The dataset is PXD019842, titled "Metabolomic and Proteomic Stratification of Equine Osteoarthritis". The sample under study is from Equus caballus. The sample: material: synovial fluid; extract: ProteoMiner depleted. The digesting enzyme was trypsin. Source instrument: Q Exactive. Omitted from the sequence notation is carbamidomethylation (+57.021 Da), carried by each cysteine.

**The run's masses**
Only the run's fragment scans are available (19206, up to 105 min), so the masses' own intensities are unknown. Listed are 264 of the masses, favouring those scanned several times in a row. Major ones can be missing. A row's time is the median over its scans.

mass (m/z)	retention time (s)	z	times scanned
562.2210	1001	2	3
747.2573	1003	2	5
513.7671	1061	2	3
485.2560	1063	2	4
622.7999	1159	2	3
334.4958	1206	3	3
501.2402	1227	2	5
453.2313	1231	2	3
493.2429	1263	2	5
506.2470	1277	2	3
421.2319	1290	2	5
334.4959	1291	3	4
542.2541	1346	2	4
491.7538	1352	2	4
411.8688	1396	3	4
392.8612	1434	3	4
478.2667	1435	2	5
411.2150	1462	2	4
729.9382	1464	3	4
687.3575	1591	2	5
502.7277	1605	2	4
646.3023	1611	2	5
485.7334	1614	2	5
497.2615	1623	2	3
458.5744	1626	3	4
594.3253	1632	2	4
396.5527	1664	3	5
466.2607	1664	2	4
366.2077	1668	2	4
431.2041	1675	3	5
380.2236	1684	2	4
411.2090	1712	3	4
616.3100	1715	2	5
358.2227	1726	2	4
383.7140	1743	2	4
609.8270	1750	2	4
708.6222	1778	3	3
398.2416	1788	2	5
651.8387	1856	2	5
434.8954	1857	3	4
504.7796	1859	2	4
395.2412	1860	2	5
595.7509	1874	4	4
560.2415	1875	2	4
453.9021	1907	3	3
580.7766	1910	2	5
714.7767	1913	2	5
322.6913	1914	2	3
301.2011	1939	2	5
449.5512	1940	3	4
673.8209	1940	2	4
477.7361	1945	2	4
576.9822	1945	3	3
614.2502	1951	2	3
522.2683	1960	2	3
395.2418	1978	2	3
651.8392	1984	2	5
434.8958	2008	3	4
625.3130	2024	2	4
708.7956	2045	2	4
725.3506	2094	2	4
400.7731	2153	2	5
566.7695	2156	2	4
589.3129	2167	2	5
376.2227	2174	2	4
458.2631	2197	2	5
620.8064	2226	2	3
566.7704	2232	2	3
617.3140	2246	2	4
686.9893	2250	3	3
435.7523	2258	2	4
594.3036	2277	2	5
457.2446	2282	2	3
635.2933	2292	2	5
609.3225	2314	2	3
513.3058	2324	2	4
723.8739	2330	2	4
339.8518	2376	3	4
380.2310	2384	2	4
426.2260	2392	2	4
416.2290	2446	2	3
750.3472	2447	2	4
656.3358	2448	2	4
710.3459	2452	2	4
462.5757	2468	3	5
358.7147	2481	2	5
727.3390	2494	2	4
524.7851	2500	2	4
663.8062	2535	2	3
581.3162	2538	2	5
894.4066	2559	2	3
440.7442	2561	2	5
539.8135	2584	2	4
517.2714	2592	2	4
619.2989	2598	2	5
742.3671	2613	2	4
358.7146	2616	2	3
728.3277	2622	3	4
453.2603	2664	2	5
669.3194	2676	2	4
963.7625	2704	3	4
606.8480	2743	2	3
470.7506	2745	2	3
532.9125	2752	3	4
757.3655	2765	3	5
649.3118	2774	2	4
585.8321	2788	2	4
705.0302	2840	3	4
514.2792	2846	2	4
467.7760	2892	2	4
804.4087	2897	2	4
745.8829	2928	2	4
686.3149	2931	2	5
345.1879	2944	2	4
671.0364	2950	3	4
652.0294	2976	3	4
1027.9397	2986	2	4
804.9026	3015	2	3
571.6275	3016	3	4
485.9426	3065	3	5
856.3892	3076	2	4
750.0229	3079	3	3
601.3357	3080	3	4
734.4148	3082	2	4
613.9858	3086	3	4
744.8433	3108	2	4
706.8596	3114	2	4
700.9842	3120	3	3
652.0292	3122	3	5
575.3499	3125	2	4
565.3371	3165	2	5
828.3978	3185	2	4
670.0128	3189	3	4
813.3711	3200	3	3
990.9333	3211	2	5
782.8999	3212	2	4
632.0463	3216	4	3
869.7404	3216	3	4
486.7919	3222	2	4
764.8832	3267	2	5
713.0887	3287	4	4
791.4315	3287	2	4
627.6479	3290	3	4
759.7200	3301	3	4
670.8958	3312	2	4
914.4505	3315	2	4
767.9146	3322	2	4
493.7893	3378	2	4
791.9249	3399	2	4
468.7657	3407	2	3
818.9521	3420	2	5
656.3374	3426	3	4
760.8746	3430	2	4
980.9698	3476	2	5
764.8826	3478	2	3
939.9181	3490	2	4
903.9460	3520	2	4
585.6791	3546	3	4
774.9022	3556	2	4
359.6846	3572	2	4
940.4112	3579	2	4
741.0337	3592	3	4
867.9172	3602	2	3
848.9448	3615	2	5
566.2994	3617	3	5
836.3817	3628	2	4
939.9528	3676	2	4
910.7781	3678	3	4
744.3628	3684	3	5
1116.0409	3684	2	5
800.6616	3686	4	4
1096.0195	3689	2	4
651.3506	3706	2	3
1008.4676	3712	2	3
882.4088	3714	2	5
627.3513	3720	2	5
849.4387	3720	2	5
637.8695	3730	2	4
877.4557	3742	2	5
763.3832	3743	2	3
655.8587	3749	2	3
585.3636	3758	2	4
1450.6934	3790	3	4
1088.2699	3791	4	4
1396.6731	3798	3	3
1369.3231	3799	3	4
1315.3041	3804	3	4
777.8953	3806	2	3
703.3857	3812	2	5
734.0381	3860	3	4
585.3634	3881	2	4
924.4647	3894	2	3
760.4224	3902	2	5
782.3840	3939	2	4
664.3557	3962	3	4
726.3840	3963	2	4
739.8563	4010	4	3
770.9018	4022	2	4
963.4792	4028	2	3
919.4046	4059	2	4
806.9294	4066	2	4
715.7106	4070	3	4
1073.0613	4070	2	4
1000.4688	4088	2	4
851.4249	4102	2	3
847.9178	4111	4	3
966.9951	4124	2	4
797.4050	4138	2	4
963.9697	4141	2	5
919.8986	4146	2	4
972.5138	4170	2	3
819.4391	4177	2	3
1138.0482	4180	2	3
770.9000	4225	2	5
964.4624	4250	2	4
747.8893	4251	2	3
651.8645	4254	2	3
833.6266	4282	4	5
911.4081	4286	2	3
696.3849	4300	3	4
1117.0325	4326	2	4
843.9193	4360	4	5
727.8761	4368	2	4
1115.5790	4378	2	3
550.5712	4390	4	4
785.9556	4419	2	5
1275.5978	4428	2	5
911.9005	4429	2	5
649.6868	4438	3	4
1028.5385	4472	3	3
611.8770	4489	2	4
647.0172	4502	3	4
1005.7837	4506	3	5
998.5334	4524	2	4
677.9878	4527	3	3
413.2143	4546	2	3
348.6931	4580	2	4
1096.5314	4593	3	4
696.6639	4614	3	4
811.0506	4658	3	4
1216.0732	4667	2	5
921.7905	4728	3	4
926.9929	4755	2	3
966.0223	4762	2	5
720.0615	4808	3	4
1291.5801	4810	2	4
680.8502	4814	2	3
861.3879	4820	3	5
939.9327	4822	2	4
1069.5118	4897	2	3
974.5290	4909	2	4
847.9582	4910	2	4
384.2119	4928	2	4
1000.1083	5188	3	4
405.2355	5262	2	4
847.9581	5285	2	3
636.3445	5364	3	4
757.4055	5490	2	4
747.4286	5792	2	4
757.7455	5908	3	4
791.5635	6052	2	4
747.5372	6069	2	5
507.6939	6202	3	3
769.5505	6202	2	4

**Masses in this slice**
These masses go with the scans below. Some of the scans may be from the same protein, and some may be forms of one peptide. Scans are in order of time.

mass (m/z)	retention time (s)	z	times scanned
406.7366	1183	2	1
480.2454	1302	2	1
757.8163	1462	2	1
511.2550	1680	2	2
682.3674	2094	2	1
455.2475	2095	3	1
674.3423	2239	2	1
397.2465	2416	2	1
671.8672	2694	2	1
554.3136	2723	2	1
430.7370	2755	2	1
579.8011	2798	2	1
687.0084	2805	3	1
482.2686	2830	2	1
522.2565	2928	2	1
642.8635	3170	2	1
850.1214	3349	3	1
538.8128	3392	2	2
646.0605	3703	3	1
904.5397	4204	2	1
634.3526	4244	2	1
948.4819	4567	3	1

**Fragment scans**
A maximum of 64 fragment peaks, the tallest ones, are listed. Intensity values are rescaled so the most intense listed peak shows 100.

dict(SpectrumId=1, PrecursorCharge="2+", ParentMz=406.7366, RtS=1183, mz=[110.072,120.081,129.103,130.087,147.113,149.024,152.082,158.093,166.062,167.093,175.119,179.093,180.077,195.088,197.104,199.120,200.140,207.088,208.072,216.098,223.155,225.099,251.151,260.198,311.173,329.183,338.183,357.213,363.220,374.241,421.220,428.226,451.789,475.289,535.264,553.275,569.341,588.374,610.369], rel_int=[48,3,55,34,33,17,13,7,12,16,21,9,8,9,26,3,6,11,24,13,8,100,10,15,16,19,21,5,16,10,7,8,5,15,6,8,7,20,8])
Best match: SHITNLK
Probability correct: 0.99
Explained peaks: 110.072 imm. H | 129.103 y_1-H2O | 130.087 y_1-NH3 | 147.113 y_1 | 197.104 a_2 | 207.088 b_2-H2O | 216.098 internal TN | 223.155 internal HI-CO | 225.099 b_2 | 251.151 internal HI | 260.198 y_2 | 311.173 internal ITN-H2O | 329.183 internal ITN | 338.183 b_3 | 357.213 y_3-NH3 | 363.220 y_6++ | 374.241 y_3 | 421.220 b_4-H2O | 475.289 y_4 | 535.264 b_5-H2O | 553.275 b_5 | 588.374 y_5

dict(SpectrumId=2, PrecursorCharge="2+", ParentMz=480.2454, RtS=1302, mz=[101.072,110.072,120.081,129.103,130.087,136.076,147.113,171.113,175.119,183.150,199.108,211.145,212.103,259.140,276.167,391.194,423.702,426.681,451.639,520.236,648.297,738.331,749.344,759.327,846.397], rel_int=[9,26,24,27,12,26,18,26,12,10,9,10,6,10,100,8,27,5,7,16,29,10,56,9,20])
Best match: LPTQEDTR
Probability correct: 0.99
Explained peaks: 101.072 imm. Q | 171.113 internal PT-CO | 175.119 y_1 | 183.150 a_2 | 199.108 internal PT | 211.145 b_2 | 259.140 y_2-NH3 | 276.167 y_2 | 391.194 y_3 | 423.702 y_7++ | 520.236 y_4 | 648.297 y_5 | 749.344 y_6 | 846.397 y_7

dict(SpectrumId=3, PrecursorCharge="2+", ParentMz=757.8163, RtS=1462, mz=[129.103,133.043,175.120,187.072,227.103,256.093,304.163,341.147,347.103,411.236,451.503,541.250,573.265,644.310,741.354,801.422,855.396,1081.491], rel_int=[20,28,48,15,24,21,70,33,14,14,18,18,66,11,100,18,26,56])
Best match: ADCSPENPAPGDER
Probability correct: 0.99
Explained peaks: 133.043 imm. C(cam) | 175.120 y_1 | 187.072 b_2 | 227.103 internal PE | 304.163 y_2 | 341.147 internal PEN | 347.103 b_3 | 541.250 y_10++ | 573.265 y_5 | 741.354 y_7 | 855.396 y_8 | 1081.491 y_10

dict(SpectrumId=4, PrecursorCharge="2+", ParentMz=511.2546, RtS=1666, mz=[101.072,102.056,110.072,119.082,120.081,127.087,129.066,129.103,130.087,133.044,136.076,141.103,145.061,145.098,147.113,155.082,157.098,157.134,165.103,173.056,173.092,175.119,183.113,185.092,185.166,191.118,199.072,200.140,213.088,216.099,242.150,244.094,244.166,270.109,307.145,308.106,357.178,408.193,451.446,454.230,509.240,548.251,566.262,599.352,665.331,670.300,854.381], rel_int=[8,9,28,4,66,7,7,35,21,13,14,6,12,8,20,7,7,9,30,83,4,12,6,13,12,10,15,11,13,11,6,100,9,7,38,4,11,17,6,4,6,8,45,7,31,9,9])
Best match: DGALVGTTCK
Probability correct: 0.99
Explained peaks: 101.072 internal GA-CO | 129.066 internal GA | 129.103 y_1-H2O | 130.087 y_1-NH3 | 133.044 imm. C(cam) | 145.061 a_2 | 147.113 y_1 | 157.098 internal VG | 173.056 b_2 | 216.099 a_3 | 242.150 internal GAL | 244.094 b_3 | 307.145 y_2 | 357.178 b_4 | 408.193 y_3 | 509.240 y_4 | 548.251 y_5-H2O | 566.262 y_5 | 665.331 y_6

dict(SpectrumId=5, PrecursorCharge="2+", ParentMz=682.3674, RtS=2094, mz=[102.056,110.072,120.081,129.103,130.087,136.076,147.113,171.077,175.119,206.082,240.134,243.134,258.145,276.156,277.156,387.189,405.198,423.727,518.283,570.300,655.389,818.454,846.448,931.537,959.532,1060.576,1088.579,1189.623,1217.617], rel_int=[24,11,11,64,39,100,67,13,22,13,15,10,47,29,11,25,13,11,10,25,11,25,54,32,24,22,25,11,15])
Best match: RAPSSALYLEEK
Probability correct: 0.90
Explained peaks: 102.056 imm. E | 129.103 y_1-H2O | 130.087 y_1-NH3 | 136.076 imm. Y | 147.113 y_1 | 243.134 internal LE | 258.145 y_2-H2O | 276.156 y_2 | 277.156 internal LY | 387.189 y_3-H2O | 405.198 y_3 | 423.727 b_8++ | 518.283 y_4 | 570.300 b_6 | 818.454 a_8 | 846.448 b_8 | 931.537 a_9 | 959.532 b_9 | 1060.576 a_10 | 1088.579 b_10 | 1189.623 a_11 | 1217.617 b_11

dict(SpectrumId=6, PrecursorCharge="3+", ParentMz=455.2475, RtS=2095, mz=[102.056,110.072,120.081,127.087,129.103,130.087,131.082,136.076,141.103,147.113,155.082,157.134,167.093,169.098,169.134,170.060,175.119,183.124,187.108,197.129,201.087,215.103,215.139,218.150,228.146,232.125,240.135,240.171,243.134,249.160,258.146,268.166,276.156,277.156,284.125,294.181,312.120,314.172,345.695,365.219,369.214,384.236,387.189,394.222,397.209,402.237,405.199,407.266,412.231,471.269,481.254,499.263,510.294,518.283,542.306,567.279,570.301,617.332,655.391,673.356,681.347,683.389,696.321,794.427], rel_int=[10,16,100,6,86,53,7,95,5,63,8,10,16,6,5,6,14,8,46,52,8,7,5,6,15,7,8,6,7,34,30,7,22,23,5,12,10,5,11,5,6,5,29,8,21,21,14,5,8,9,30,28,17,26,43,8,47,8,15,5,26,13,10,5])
Same neutral mass as scan 5, at another charge and at about the same time. Recurring here: scan 5's b_6, y_1, y_2, y_3 and y_4.
Best match: RAPSSALYLEEK
Probability correct: 0.99
Explained peaks: 102.056 imm. E | 129.103 y_1-H2O | 130.087 y_1-NH3 | 136.076 imm. Y | 141.103 internal AP-CO | 147.113 y_1 | 169.098 internal AP | 215.139 internal LE-CO | 228.146 b_2 | 243.134 internal LE | 249.160 internal LY-CO | 258.146 y_2-H2O | 276.156 y_2 | 277.156 internal LY | 384.236 a_4 | 387.189 y_3-H2O | 394.222 b_4-H2O | 405.199 y_3 | 412.231 b_4 | 471.269 b_9-H2O++ | 481.254 b_5-H2O | 499.263 b_5 | 518.283 y_4 | 542.306 a_6 | 570.301 b_6 | 655.391 a_7 | 681.347 y_5 | 683.389 b_7 | 794.427 y_6

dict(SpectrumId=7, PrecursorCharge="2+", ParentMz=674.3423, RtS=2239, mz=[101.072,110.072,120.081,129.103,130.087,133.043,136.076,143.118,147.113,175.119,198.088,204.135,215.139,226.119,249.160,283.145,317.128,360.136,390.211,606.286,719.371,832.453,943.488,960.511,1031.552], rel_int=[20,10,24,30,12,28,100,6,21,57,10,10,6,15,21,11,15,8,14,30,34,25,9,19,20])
Best match: VGCAQLLSESQR
Probability correct: 0.99
Explained peaks: 101.072 imm. Q | 129.103 a_2 | 133.043 imm. C(cam) | 175.119 y_1 | 317.128 b_3 | 360.136 internal CAQ | 390.211 y_3 | 606.286 y_5 | 719.371 y_6 | 832.453 y_7 | 943.488 y_8-NH3 | 960.511 y_8 | 1031.552 y_9

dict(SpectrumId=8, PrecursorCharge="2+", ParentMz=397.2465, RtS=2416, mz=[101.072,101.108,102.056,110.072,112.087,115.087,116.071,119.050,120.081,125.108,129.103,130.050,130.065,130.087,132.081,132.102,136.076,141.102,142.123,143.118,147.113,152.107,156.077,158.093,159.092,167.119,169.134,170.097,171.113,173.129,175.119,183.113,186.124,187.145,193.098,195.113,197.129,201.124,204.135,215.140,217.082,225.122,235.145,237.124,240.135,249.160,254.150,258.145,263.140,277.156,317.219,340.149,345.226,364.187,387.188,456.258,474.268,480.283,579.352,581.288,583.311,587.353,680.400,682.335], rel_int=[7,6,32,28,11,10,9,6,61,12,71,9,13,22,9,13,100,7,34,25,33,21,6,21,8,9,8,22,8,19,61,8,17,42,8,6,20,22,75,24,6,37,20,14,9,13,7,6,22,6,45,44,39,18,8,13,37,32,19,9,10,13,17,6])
Best match: LTVYLGK
Probability correct: 0.95
Explained peaks: 101.108 imm. K | 129.103 y_1-H2O | 130.087 y_1-NH3 | 136.076 imm. Y | 147.113 y_1 | 186.124 y_2-H2O | 187.145 a_2 | 197.129 b_2-H2O | 204.135 y_2 | 215.140 b_2 | 317.219 y_3 | 364.187 internal TVY | 480.283 y_4 | 579.352 y_5 | 680.400 y_6

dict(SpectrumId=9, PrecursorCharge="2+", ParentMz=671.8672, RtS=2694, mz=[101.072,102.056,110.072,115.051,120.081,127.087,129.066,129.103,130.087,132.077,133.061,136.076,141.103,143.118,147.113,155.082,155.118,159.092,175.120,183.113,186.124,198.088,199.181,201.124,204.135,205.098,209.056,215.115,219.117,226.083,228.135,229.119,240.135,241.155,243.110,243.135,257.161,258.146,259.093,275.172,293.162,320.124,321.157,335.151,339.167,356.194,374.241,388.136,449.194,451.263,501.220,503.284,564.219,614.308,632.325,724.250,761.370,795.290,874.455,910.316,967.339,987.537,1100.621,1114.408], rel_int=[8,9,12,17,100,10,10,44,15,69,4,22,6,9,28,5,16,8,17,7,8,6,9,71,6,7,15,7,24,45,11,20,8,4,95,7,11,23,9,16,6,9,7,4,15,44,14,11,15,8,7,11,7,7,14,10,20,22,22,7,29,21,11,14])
Best match: NQLLIEEEVQK
Probability correct: 0.99
Explained peaks: 101.072 imm. Q | 102.056 imm. E | 129.103 y_1-H2O | 130.087 y_1-NH3 | 147.113 y_1 | 215.115 a_2 | 226.083 b_2-NH3 | 243.110 b_2 | 257.161 y_2-H2O | 258.146 y_2-NH3 | 275.172 y_2 | 339.167 b_3-NH3 | 356.194 b_3 | 374.241 y_3 | 388.136 internal EEE | 451.263 b_4-H2O | 501.220 internal IEEE | 503.284 y_4 | 632.325 y_5 | 761.370 y_6 | 874.455 y_7 | 987.537 y_8 | 1100.621 y_9
Likely co-fragmented peptide: DIFGDACDNCR [z=2] - 175.120 y_1 | 229.119 b_2 | 335.151 y_2 | 449.194 y_3 | 564.219 y_4 | 724.250 y_5 | 795.290 y_6 | 910.316 y_7 | 967.339 y_8 | 1114.408 y_9

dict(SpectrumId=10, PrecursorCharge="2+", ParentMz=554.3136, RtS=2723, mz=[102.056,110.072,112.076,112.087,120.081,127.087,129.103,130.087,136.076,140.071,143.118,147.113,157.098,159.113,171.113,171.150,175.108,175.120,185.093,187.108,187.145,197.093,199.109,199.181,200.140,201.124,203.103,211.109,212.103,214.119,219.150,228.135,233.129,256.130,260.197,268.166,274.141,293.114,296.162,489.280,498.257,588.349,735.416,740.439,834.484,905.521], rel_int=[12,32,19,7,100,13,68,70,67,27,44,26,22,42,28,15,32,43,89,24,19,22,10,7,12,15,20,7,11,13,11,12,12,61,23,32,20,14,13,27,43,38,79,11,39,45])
Best match: TTAVFVNISR
Probability correct: 0.99
Explained peaks: 112.087 imm. R-NH3 | 120.081 imm. F | 143.118 internal AV-CO | 171.113 internal AV | 175.108 a_2 | 175.120 y_1 | 185.093 b_2-H2O | 200.140 internal NI-CO | 201.124 internal IS | 203.103 b_2 | 214.119 internal VN | 228.135 internal NI | 256.130 b_3-H2O | 274.141 b_3 | 489.280 y_4 | 588.349 y_5 | 735.416 y_6 | 834.484 y_7 | 905.521 y_8

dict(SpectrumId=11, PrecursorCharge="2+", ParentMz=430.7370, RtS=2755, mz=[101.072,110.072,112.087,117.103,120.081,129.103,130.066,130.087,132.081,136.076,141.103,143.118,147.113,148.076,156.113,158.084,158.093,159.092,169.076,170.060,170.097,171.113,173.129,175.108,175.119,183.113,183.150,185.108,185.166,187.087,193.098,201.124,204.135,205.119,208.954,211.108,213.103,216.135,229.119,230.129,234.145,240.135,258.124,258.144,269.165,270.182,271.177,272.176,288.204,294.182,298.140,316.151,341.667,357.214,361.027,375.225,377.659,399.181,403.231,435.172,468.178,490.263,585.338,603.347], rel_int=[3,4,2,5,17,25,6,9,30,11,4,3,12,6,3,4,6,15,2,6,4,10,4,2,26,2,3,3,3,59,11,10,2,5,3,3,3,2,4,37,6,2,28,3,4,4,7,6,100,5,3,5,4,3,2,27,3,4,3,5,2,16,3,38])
Best match: AWISDIR
Probability correct: 0.98
Explained peaks: 112.087 imm. R-NH3 | 158.093 y_1-NH3 | 159.092 imm. W | 173.129 internal IS-CO | 175.119 y_1 | 183.113 internal IS-H2O | 201.124 internal IS | 229.119 internal DI | 230.129 a_2 | 258.124 b_2 | 271.177 y_2-NH3 | 288.204 y_2 | 298.140 internal ISD-H2O | 316.151 internal ISD | 403.231 y_3 | 490.263 y_4 | 585.338 y_5-H2O | 603.347 y_5

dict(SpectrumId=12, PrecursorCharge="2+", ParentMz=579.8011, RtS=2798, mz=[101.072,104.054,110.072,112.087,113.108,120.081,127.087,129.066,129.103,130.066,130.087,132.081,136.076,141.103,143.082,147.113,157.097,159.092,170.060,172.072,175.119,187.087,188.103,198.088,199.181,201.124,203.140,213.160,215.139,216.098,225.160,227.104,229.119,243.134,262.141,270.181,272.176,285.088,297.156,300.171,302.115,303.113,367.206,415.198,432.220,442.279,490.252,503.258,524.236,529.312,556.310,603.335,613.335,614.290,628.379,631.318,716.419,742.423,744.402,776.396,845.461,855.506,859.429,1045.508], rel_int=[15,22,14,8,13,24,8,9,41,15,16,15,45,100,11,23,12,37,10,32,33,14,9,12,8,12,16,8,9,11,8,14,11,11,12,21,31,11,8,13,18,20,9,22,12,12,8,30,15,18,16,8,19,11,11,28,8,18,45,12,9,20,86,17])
Best match: IWDLQAGAER
Probability correct: 0.99
Explained peaks: 101.072 imm. Q | 112.087 imm. R-NH3 | 159.092 imm. W | 175.119 y_1 | 272.176 a_2 | 300.171 b_2 | 415.198 b_3 | 432.220 y_4 | 503.258 y_5 | 614.290 y_6-NH3 | 631.318 y_6 | 744.402 y_7 | 859.429 y_8 | 1045.508 y_9

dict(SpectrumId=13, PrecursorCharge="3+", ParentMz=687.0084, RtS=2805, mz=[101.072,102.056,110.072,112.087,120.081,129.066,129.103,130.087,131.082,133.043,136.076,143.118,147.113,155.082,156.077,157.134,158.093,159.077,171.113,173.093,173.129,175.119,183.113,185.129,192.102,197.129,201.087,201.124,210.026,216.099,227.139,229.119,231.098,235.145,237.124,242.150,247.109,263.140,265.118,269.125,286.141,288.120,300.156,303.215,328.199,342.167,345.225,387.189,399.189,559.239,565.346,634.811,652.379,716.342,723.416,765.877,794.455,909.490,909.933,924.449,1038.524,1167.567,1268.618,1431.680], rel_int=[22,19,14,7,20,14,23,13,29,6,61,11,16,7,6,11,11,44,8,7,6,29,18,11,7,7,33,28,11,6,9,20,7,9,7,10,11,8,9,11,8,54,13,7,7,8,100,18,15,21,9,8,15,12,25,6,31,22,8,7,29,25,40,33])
Best match: GAISAEVYTEEDAASYVRK
Probability correct: 0.99
Explained peaks: 101.072 a_2 | 102.056 imm. E | 112.087 imm. R-NH3 | 129.066 b_2 | 129.103 y_1-H2O | 130.087 y_1-NH3 | 136.076 imm. Y | 147.113 y_1 | 242.150 b_3 | 288.120 internal SAE | 300.156 internal AEV | 303.215 y_2 | 387.189 internal SAEV | 565.346 y_4 | 634.811 y_11++ | 652.379 y_5 | 716.342 y_12++ | 723.416 y_6 | 765.877 y_13++ | 794.455 y_7 | 1038.524 y_9 | 1167.567 y_10 | 1268.618 y_11 | 1431.680 y_12

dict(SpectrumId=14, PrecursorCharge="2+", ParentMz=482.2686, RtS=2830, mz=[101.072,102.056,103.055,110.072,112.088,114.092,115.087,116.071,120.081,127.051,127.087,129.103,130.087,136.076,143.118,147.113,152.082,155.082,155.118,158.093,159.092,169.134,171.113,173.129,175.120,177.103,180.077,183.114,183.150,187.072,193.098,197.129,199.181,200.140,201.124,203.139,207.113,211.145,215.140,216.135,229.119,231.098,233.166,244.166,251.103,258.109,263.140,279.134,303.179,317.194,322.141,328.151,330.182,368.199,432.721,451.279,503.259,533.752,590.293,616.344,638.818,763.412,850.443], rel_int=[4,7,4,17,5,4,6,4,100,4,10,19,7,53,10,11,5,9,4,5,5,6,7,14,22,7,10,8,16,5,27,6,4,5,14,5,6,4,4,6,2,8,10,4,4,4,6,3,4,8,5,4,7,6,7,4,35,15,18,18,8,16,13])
Best match: LSFLGEAAR
Probability correct: 0.99
Explained peaks: 102.056 imm. E | 112.088 imm. R-NH3 | 120.081 imm. F | 158.093 y_1-NH3 | 173.129 a_2 | 175.120 y_1 | 183.114 b_2-H2O | 201.124 b_2 | 258.109 internal GEA | 317.194 y_3 | 330.182 b_3-H2O | 503.259 y_5 | 616.344 y_6 | 763.412 y_7 | 850.443 y_8

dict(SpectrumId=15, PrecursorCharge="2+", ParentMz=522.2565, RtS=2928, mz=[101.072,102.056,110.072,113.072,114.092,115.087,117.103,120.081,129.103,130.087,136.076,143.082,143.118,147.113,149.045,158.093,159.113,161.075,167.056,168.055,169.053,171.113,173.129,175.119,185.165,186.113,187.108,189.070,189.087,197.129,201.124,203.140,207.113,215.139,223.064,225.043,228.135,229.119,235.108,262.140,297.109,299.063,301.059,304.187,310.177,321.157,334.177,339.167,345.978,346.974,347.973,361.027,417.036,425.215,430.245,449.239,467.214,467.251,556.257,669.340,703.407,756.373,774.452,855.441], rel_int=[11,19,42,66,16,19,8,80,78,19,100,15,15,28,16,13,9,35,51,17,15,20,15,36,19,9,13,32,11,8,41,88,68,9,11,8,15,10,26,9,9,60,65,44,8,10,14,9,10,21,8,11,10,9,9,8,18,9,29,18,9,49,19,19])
Best match: GMVSIMSYR
Probability correct: 0.99
Explained peaks: 136.076 imm. Y | 158.093 y_1-NH3 | 161.075 a_2 | 175.119 y_1 | 189.070 b_2 | 321.157 y_2-NH3 | 425.215 y_3 | 556.257 y_4 | 669.340 y_5 | 756.373 y_6 | 855.441 y_7

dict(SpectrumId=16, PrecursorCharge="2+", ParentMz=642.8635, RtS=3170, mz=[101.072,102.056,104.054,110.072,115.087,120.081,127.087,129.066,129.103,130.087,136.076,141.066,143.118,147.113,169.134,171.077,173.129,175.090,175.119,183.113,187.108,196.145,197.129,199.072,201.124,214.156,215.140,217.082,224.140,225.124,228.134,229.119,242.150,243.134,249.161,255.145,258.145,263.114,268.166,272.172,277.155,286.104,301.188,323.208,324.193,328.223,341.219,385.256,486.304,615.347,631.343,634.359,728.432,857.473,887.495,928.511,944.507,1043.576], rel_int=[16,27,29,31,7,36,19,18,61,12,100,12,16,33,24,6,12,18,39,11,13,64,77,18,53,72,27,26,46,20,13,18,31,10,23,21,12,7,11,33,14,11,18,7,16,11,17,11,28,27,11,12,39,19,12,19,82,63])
Best match: QLVSELETLPR
Probability correct: 0.99
Explained peaks: 101.072 a_1 | 102.056 imm. E | 175.119 y_1 | 214.156 a_2 | 224.140 b_2-H2O | 225.124 b_2-NH3 | 242.150 b_2 | 255.145 y_2-NH3 | 272.172 y_2 | 323.208 b_3-H2O | 324.193 b_3-NH3 | 341.219 b_3 | 385.256 y_3 | 486.304 y_4 | 615.347 y_5 | 728.432 y_6 | 857.473 y_7 | 944.507 y_8 | 1043.576 y_9

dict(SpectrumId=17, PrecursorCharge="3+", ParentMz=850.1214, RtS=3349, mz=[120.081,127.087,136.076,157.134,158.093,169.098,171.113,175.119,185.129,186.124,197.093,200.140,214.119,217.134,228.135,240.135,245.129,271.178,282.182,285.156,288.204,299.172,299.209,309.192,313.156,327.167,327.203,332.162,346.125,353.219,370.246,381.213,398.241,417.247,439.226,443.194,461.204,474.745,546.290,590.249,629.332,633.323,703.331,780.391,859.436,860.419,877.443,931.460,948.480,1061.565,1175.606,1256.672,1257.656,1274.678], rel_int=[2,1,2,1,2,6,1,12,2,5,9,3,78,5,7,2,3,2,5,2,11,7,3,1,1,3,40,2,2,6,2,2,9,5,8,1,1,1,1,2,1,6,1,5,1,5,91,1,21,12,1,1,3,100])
Best match: none found

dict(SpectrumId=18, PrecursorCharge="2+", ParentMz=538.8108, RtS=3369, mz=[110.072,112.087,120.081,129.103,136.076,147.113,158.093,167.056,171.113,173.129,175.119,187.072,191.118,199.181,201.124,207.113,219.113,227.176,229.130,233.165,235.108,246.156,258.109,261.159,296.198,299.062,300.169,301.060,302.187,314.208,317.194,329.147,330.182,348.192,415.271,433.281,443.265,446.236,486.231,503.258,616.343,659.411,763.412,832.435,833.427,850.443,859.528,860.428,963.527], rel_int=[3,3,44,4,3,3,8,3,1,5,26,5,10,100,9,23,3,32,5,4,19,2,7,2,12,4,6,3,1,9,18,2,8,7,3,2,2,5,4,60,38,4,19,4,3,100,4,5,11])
Against scan 14, this peptide measures about 113.08 Da heavier. Recurring here: that scan's y_1, y_3, y_5, y_6, y_7 and y_8. Shifted by that mass: scan 14's b_2 to 314.208 (b_3 here).
Best match: LLSFLGEAAR
Probability correct: 0.99
Explained peaks: 112.087 imm. R-NH3 | 120.081 imm. F | 158.093 y_1-NH3 | 171.113 internal LG | 173.129 internal LS-CO | 175.119 y_1 | 187.072 internal GE | 199.181 a_2 | 201.124 internal LS | 207.113 internal SF-CO | 227.176 b_2 | 229.130 y_2-NH3 | 233.165 internal FL-CO | 235.108 internal SF | 246.156 y_2 | 258.109 internal GEA | 261.159 internal FL | 296.198 b_3-H2O | 300.169 y_3-NH3 | 314.208 b_3 | 317.194 y_3 | 329.147 internal GEAA | 330.182 internal LSF-H2O | 348.192 internal LSF | 443.265 b_4-H2O | 446.236 y_4 | 486.231 y_5-NH3 | 503.258 y_5 | 616.343 y_6 | 763.412 y_7 | 832.435 y_8-H2O | 850.443 y_8 | 963.527 y_9

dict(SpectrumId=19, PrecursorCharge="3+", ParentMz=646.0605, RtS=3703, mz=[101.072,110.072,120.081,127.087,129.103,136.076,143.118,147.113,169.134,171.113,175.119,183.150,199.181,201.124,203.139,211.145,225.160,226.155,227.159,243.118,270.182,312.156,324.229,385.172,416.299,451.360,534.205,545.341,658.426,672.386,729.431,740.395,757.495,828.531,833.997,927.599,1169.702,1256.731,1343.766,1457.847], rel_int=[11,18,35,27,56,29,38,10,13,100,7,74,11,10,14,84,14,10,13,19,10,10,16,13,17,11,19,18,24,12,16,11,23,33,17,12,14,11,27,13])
Best match: VAVPLLSSGGQVAVLELRK
Probability correct: 0.99
Explained peaks: 101.072 imm. Q | 129.103 y_1-H2O | 143.118 a_2 | 147.113 y_1 | 171.113 b_2 | 270.182 b_3 | 324.229 internal PLL | 416.299 y_3 | 545.341 y_4 | 658.426 y_5 | 672.386 y_13++ | 757.495 y_6 | 828.531 y_7 | 833.997 y_16++ | 927.599 y_8 | 1169.702 y_11 | 1256.731 y_12 | 1343.766 y_13

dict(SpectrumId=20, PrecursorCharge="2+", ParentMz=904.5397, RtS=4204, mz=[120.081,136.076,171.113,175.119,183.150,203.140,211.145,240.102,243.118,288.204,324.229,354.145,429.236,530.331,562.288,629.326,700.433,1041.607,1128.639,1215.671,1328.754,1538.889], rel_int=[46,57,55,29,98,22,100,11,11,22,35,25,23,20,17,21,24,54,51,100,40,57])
Against scan 19, this peptide measures about 128.09 Da lighter. The peaks in common include that scan's b_2. Moved by the same mass: scan 19's y_3 to 288.204 (y_2 here), y_5 to 530.331 (y_4 here), y_7 to 700.433 (y_6 here), y_11 to 1041.607 (y_10 here), y_12 to 1128.639 (y_11 here).
Best match: VAVPLLSSGGQVAVLELR
Probability correct: 0.99
Explained peaks: 171.113 b_2 | 175.119 y_1 | 183.150 internal PL-CO | 211.145 internal PL | 288.204 y_2 | 324.229 internal PLL | 530.331 y_4 | 700.433 y_6 | 1041.607 y_10 | 1128.639 y_11 | 1215.671 y_12 | 1328.754 y_13 | 1538.889 y_15

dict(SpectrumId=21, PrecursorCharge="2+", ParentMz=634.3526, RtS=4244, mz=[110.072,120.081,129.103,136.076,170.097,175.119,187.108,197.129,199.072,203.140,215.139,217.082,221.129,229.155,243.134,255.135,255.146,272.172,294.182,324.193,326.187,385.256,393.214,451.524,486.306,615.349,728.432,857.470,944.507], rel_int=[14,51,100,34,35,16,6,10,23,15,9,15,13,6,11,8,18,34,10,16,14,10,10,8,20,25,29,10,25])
Compared with scan 16, this peptide measures about 17.02 Da lighter. Recurring here: that scan's y_1, y_2, y_3, y_4, y_5, y_6, y_7 and y_8. Moved by the same mass: scan 16's b_3 to 324.193.
Best match: (-17.03)-QLVSELETLPR
Probability correct: 0.99
Explained peaks: 175.119 y_1 | 197.129 a_2 | 255.146 y_2-NH3 | 272.172 y_2 | 324.193 b_3 | 385.256 y_3 | 393.214 b_4-H2O | 486.306 y_4 | 615.349 y_5 | 728.432 y_6 | 857.470 y_7 | 944.507 y_8

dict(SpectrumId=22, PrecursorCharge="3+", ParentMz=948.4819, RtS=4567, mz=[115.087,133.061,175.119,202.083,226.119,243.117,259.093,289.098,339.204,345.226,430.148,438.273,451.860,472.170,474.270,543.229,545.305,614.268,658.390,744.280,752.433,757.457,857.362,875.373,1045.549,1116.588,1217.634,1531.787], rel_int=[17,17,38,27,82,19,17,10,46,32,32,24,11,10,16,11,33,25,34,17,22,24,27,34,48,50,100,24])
Best match: EGTDSSQGIPQLVSNITACQVIAEAVR
Probability correct: 0.90
Explained peaks: 175.119 y_1 | 202.083 internal SN | 226.119 internal PQ | 289.098 internal CQ | 339.204 internal IPQ | 345.226 y_3 | 438.273 internal PQLV | 472.170 b_5-H2O | 474.270 y_4 | 545.305 y_5 | 658.390 y_6 | 744.280 b_8-H2O | 757.457 y_7 | 857.362 b_9-H2O | 875.373 b_9 | 1045.549 y_9 | 1116.588 y_10 | 1217.634 y_11 | 1531.787 y_14

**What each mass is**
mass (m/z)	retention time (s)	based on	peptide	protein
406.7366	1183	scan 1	SHITNLK	CORO7
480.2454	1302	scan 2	LPTQEDTR	CCDC22
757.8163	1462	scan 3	ADCSPENPAPGDER	WARS1
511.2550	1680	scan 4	DGALVGTTCK	CORO7
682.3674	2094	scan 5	RAPSSALYLEEK	CORO7
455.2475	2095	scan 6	RAPSSALYLEEK	CORO7
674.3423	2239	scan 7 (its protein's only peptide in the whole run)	VGCAQLLSESQR	DPP7 (rests on one peptide)
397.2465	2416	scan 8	LTVYLGK	ARRB1
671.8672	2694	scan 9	NQLLIEEEVQK	UCHL5
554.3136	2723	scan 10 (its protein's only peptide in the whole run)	TTAVFVNISR	GRHPR (rests on one peptide)
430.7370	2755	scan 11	AWISDIR	CORO7
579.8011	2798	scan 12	IWDLQAGAER	CORO7
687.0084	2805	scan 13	GAISAEVYTEEDAASYVRK	PRKAR1A
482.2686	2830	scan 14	LSFLGEAAR	Serum amyloid A protein (F6ZPQ6)
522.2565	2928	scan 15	GMVSIMSYR	Complement C5 (A0A9L0RMF3)
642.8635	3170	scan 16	QLVSELETLPR	CCDC22
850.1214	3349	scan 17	no label	-
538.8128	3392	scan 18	LLSFLGEAAR	Serum amyloid A protein (F6ZPQ6)
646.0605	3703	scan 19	VAVPLLSSGGQVAVLELRK	CORO7
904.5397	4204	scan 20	VAVPLLSSGGQVAVLELR	CORO7
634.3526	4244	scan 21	(-17.03)-QLVSELETLPR	CCDC22
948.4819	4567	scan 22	EGTDSSQGIPQLVSNITACQVIAEAVR	CCT7

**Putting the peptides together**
- Scans 1, 4, 5, 6, 11, 12, 19 and 20: 7 peptides of Coronin (CORO7, F7ALQ9). These scans cover residues 21-27, 179-188, 483-489, 509-527, 619-628 and 959-970 of its 1008 residues.
- Scans 2, 16 and 21: 2 peptides of Coiled-coil domain-containing protein 22 (CCDC22, A0A9L0RIZ7). These scans cover residues 307-314 and 548-558 of its 699 residues.
- Scans 14 and 18: 2 peptides of Serum amyloid A protein (LOC102150143, F6ZPQ6). These scans cover residues 19-28 of its 128 residues.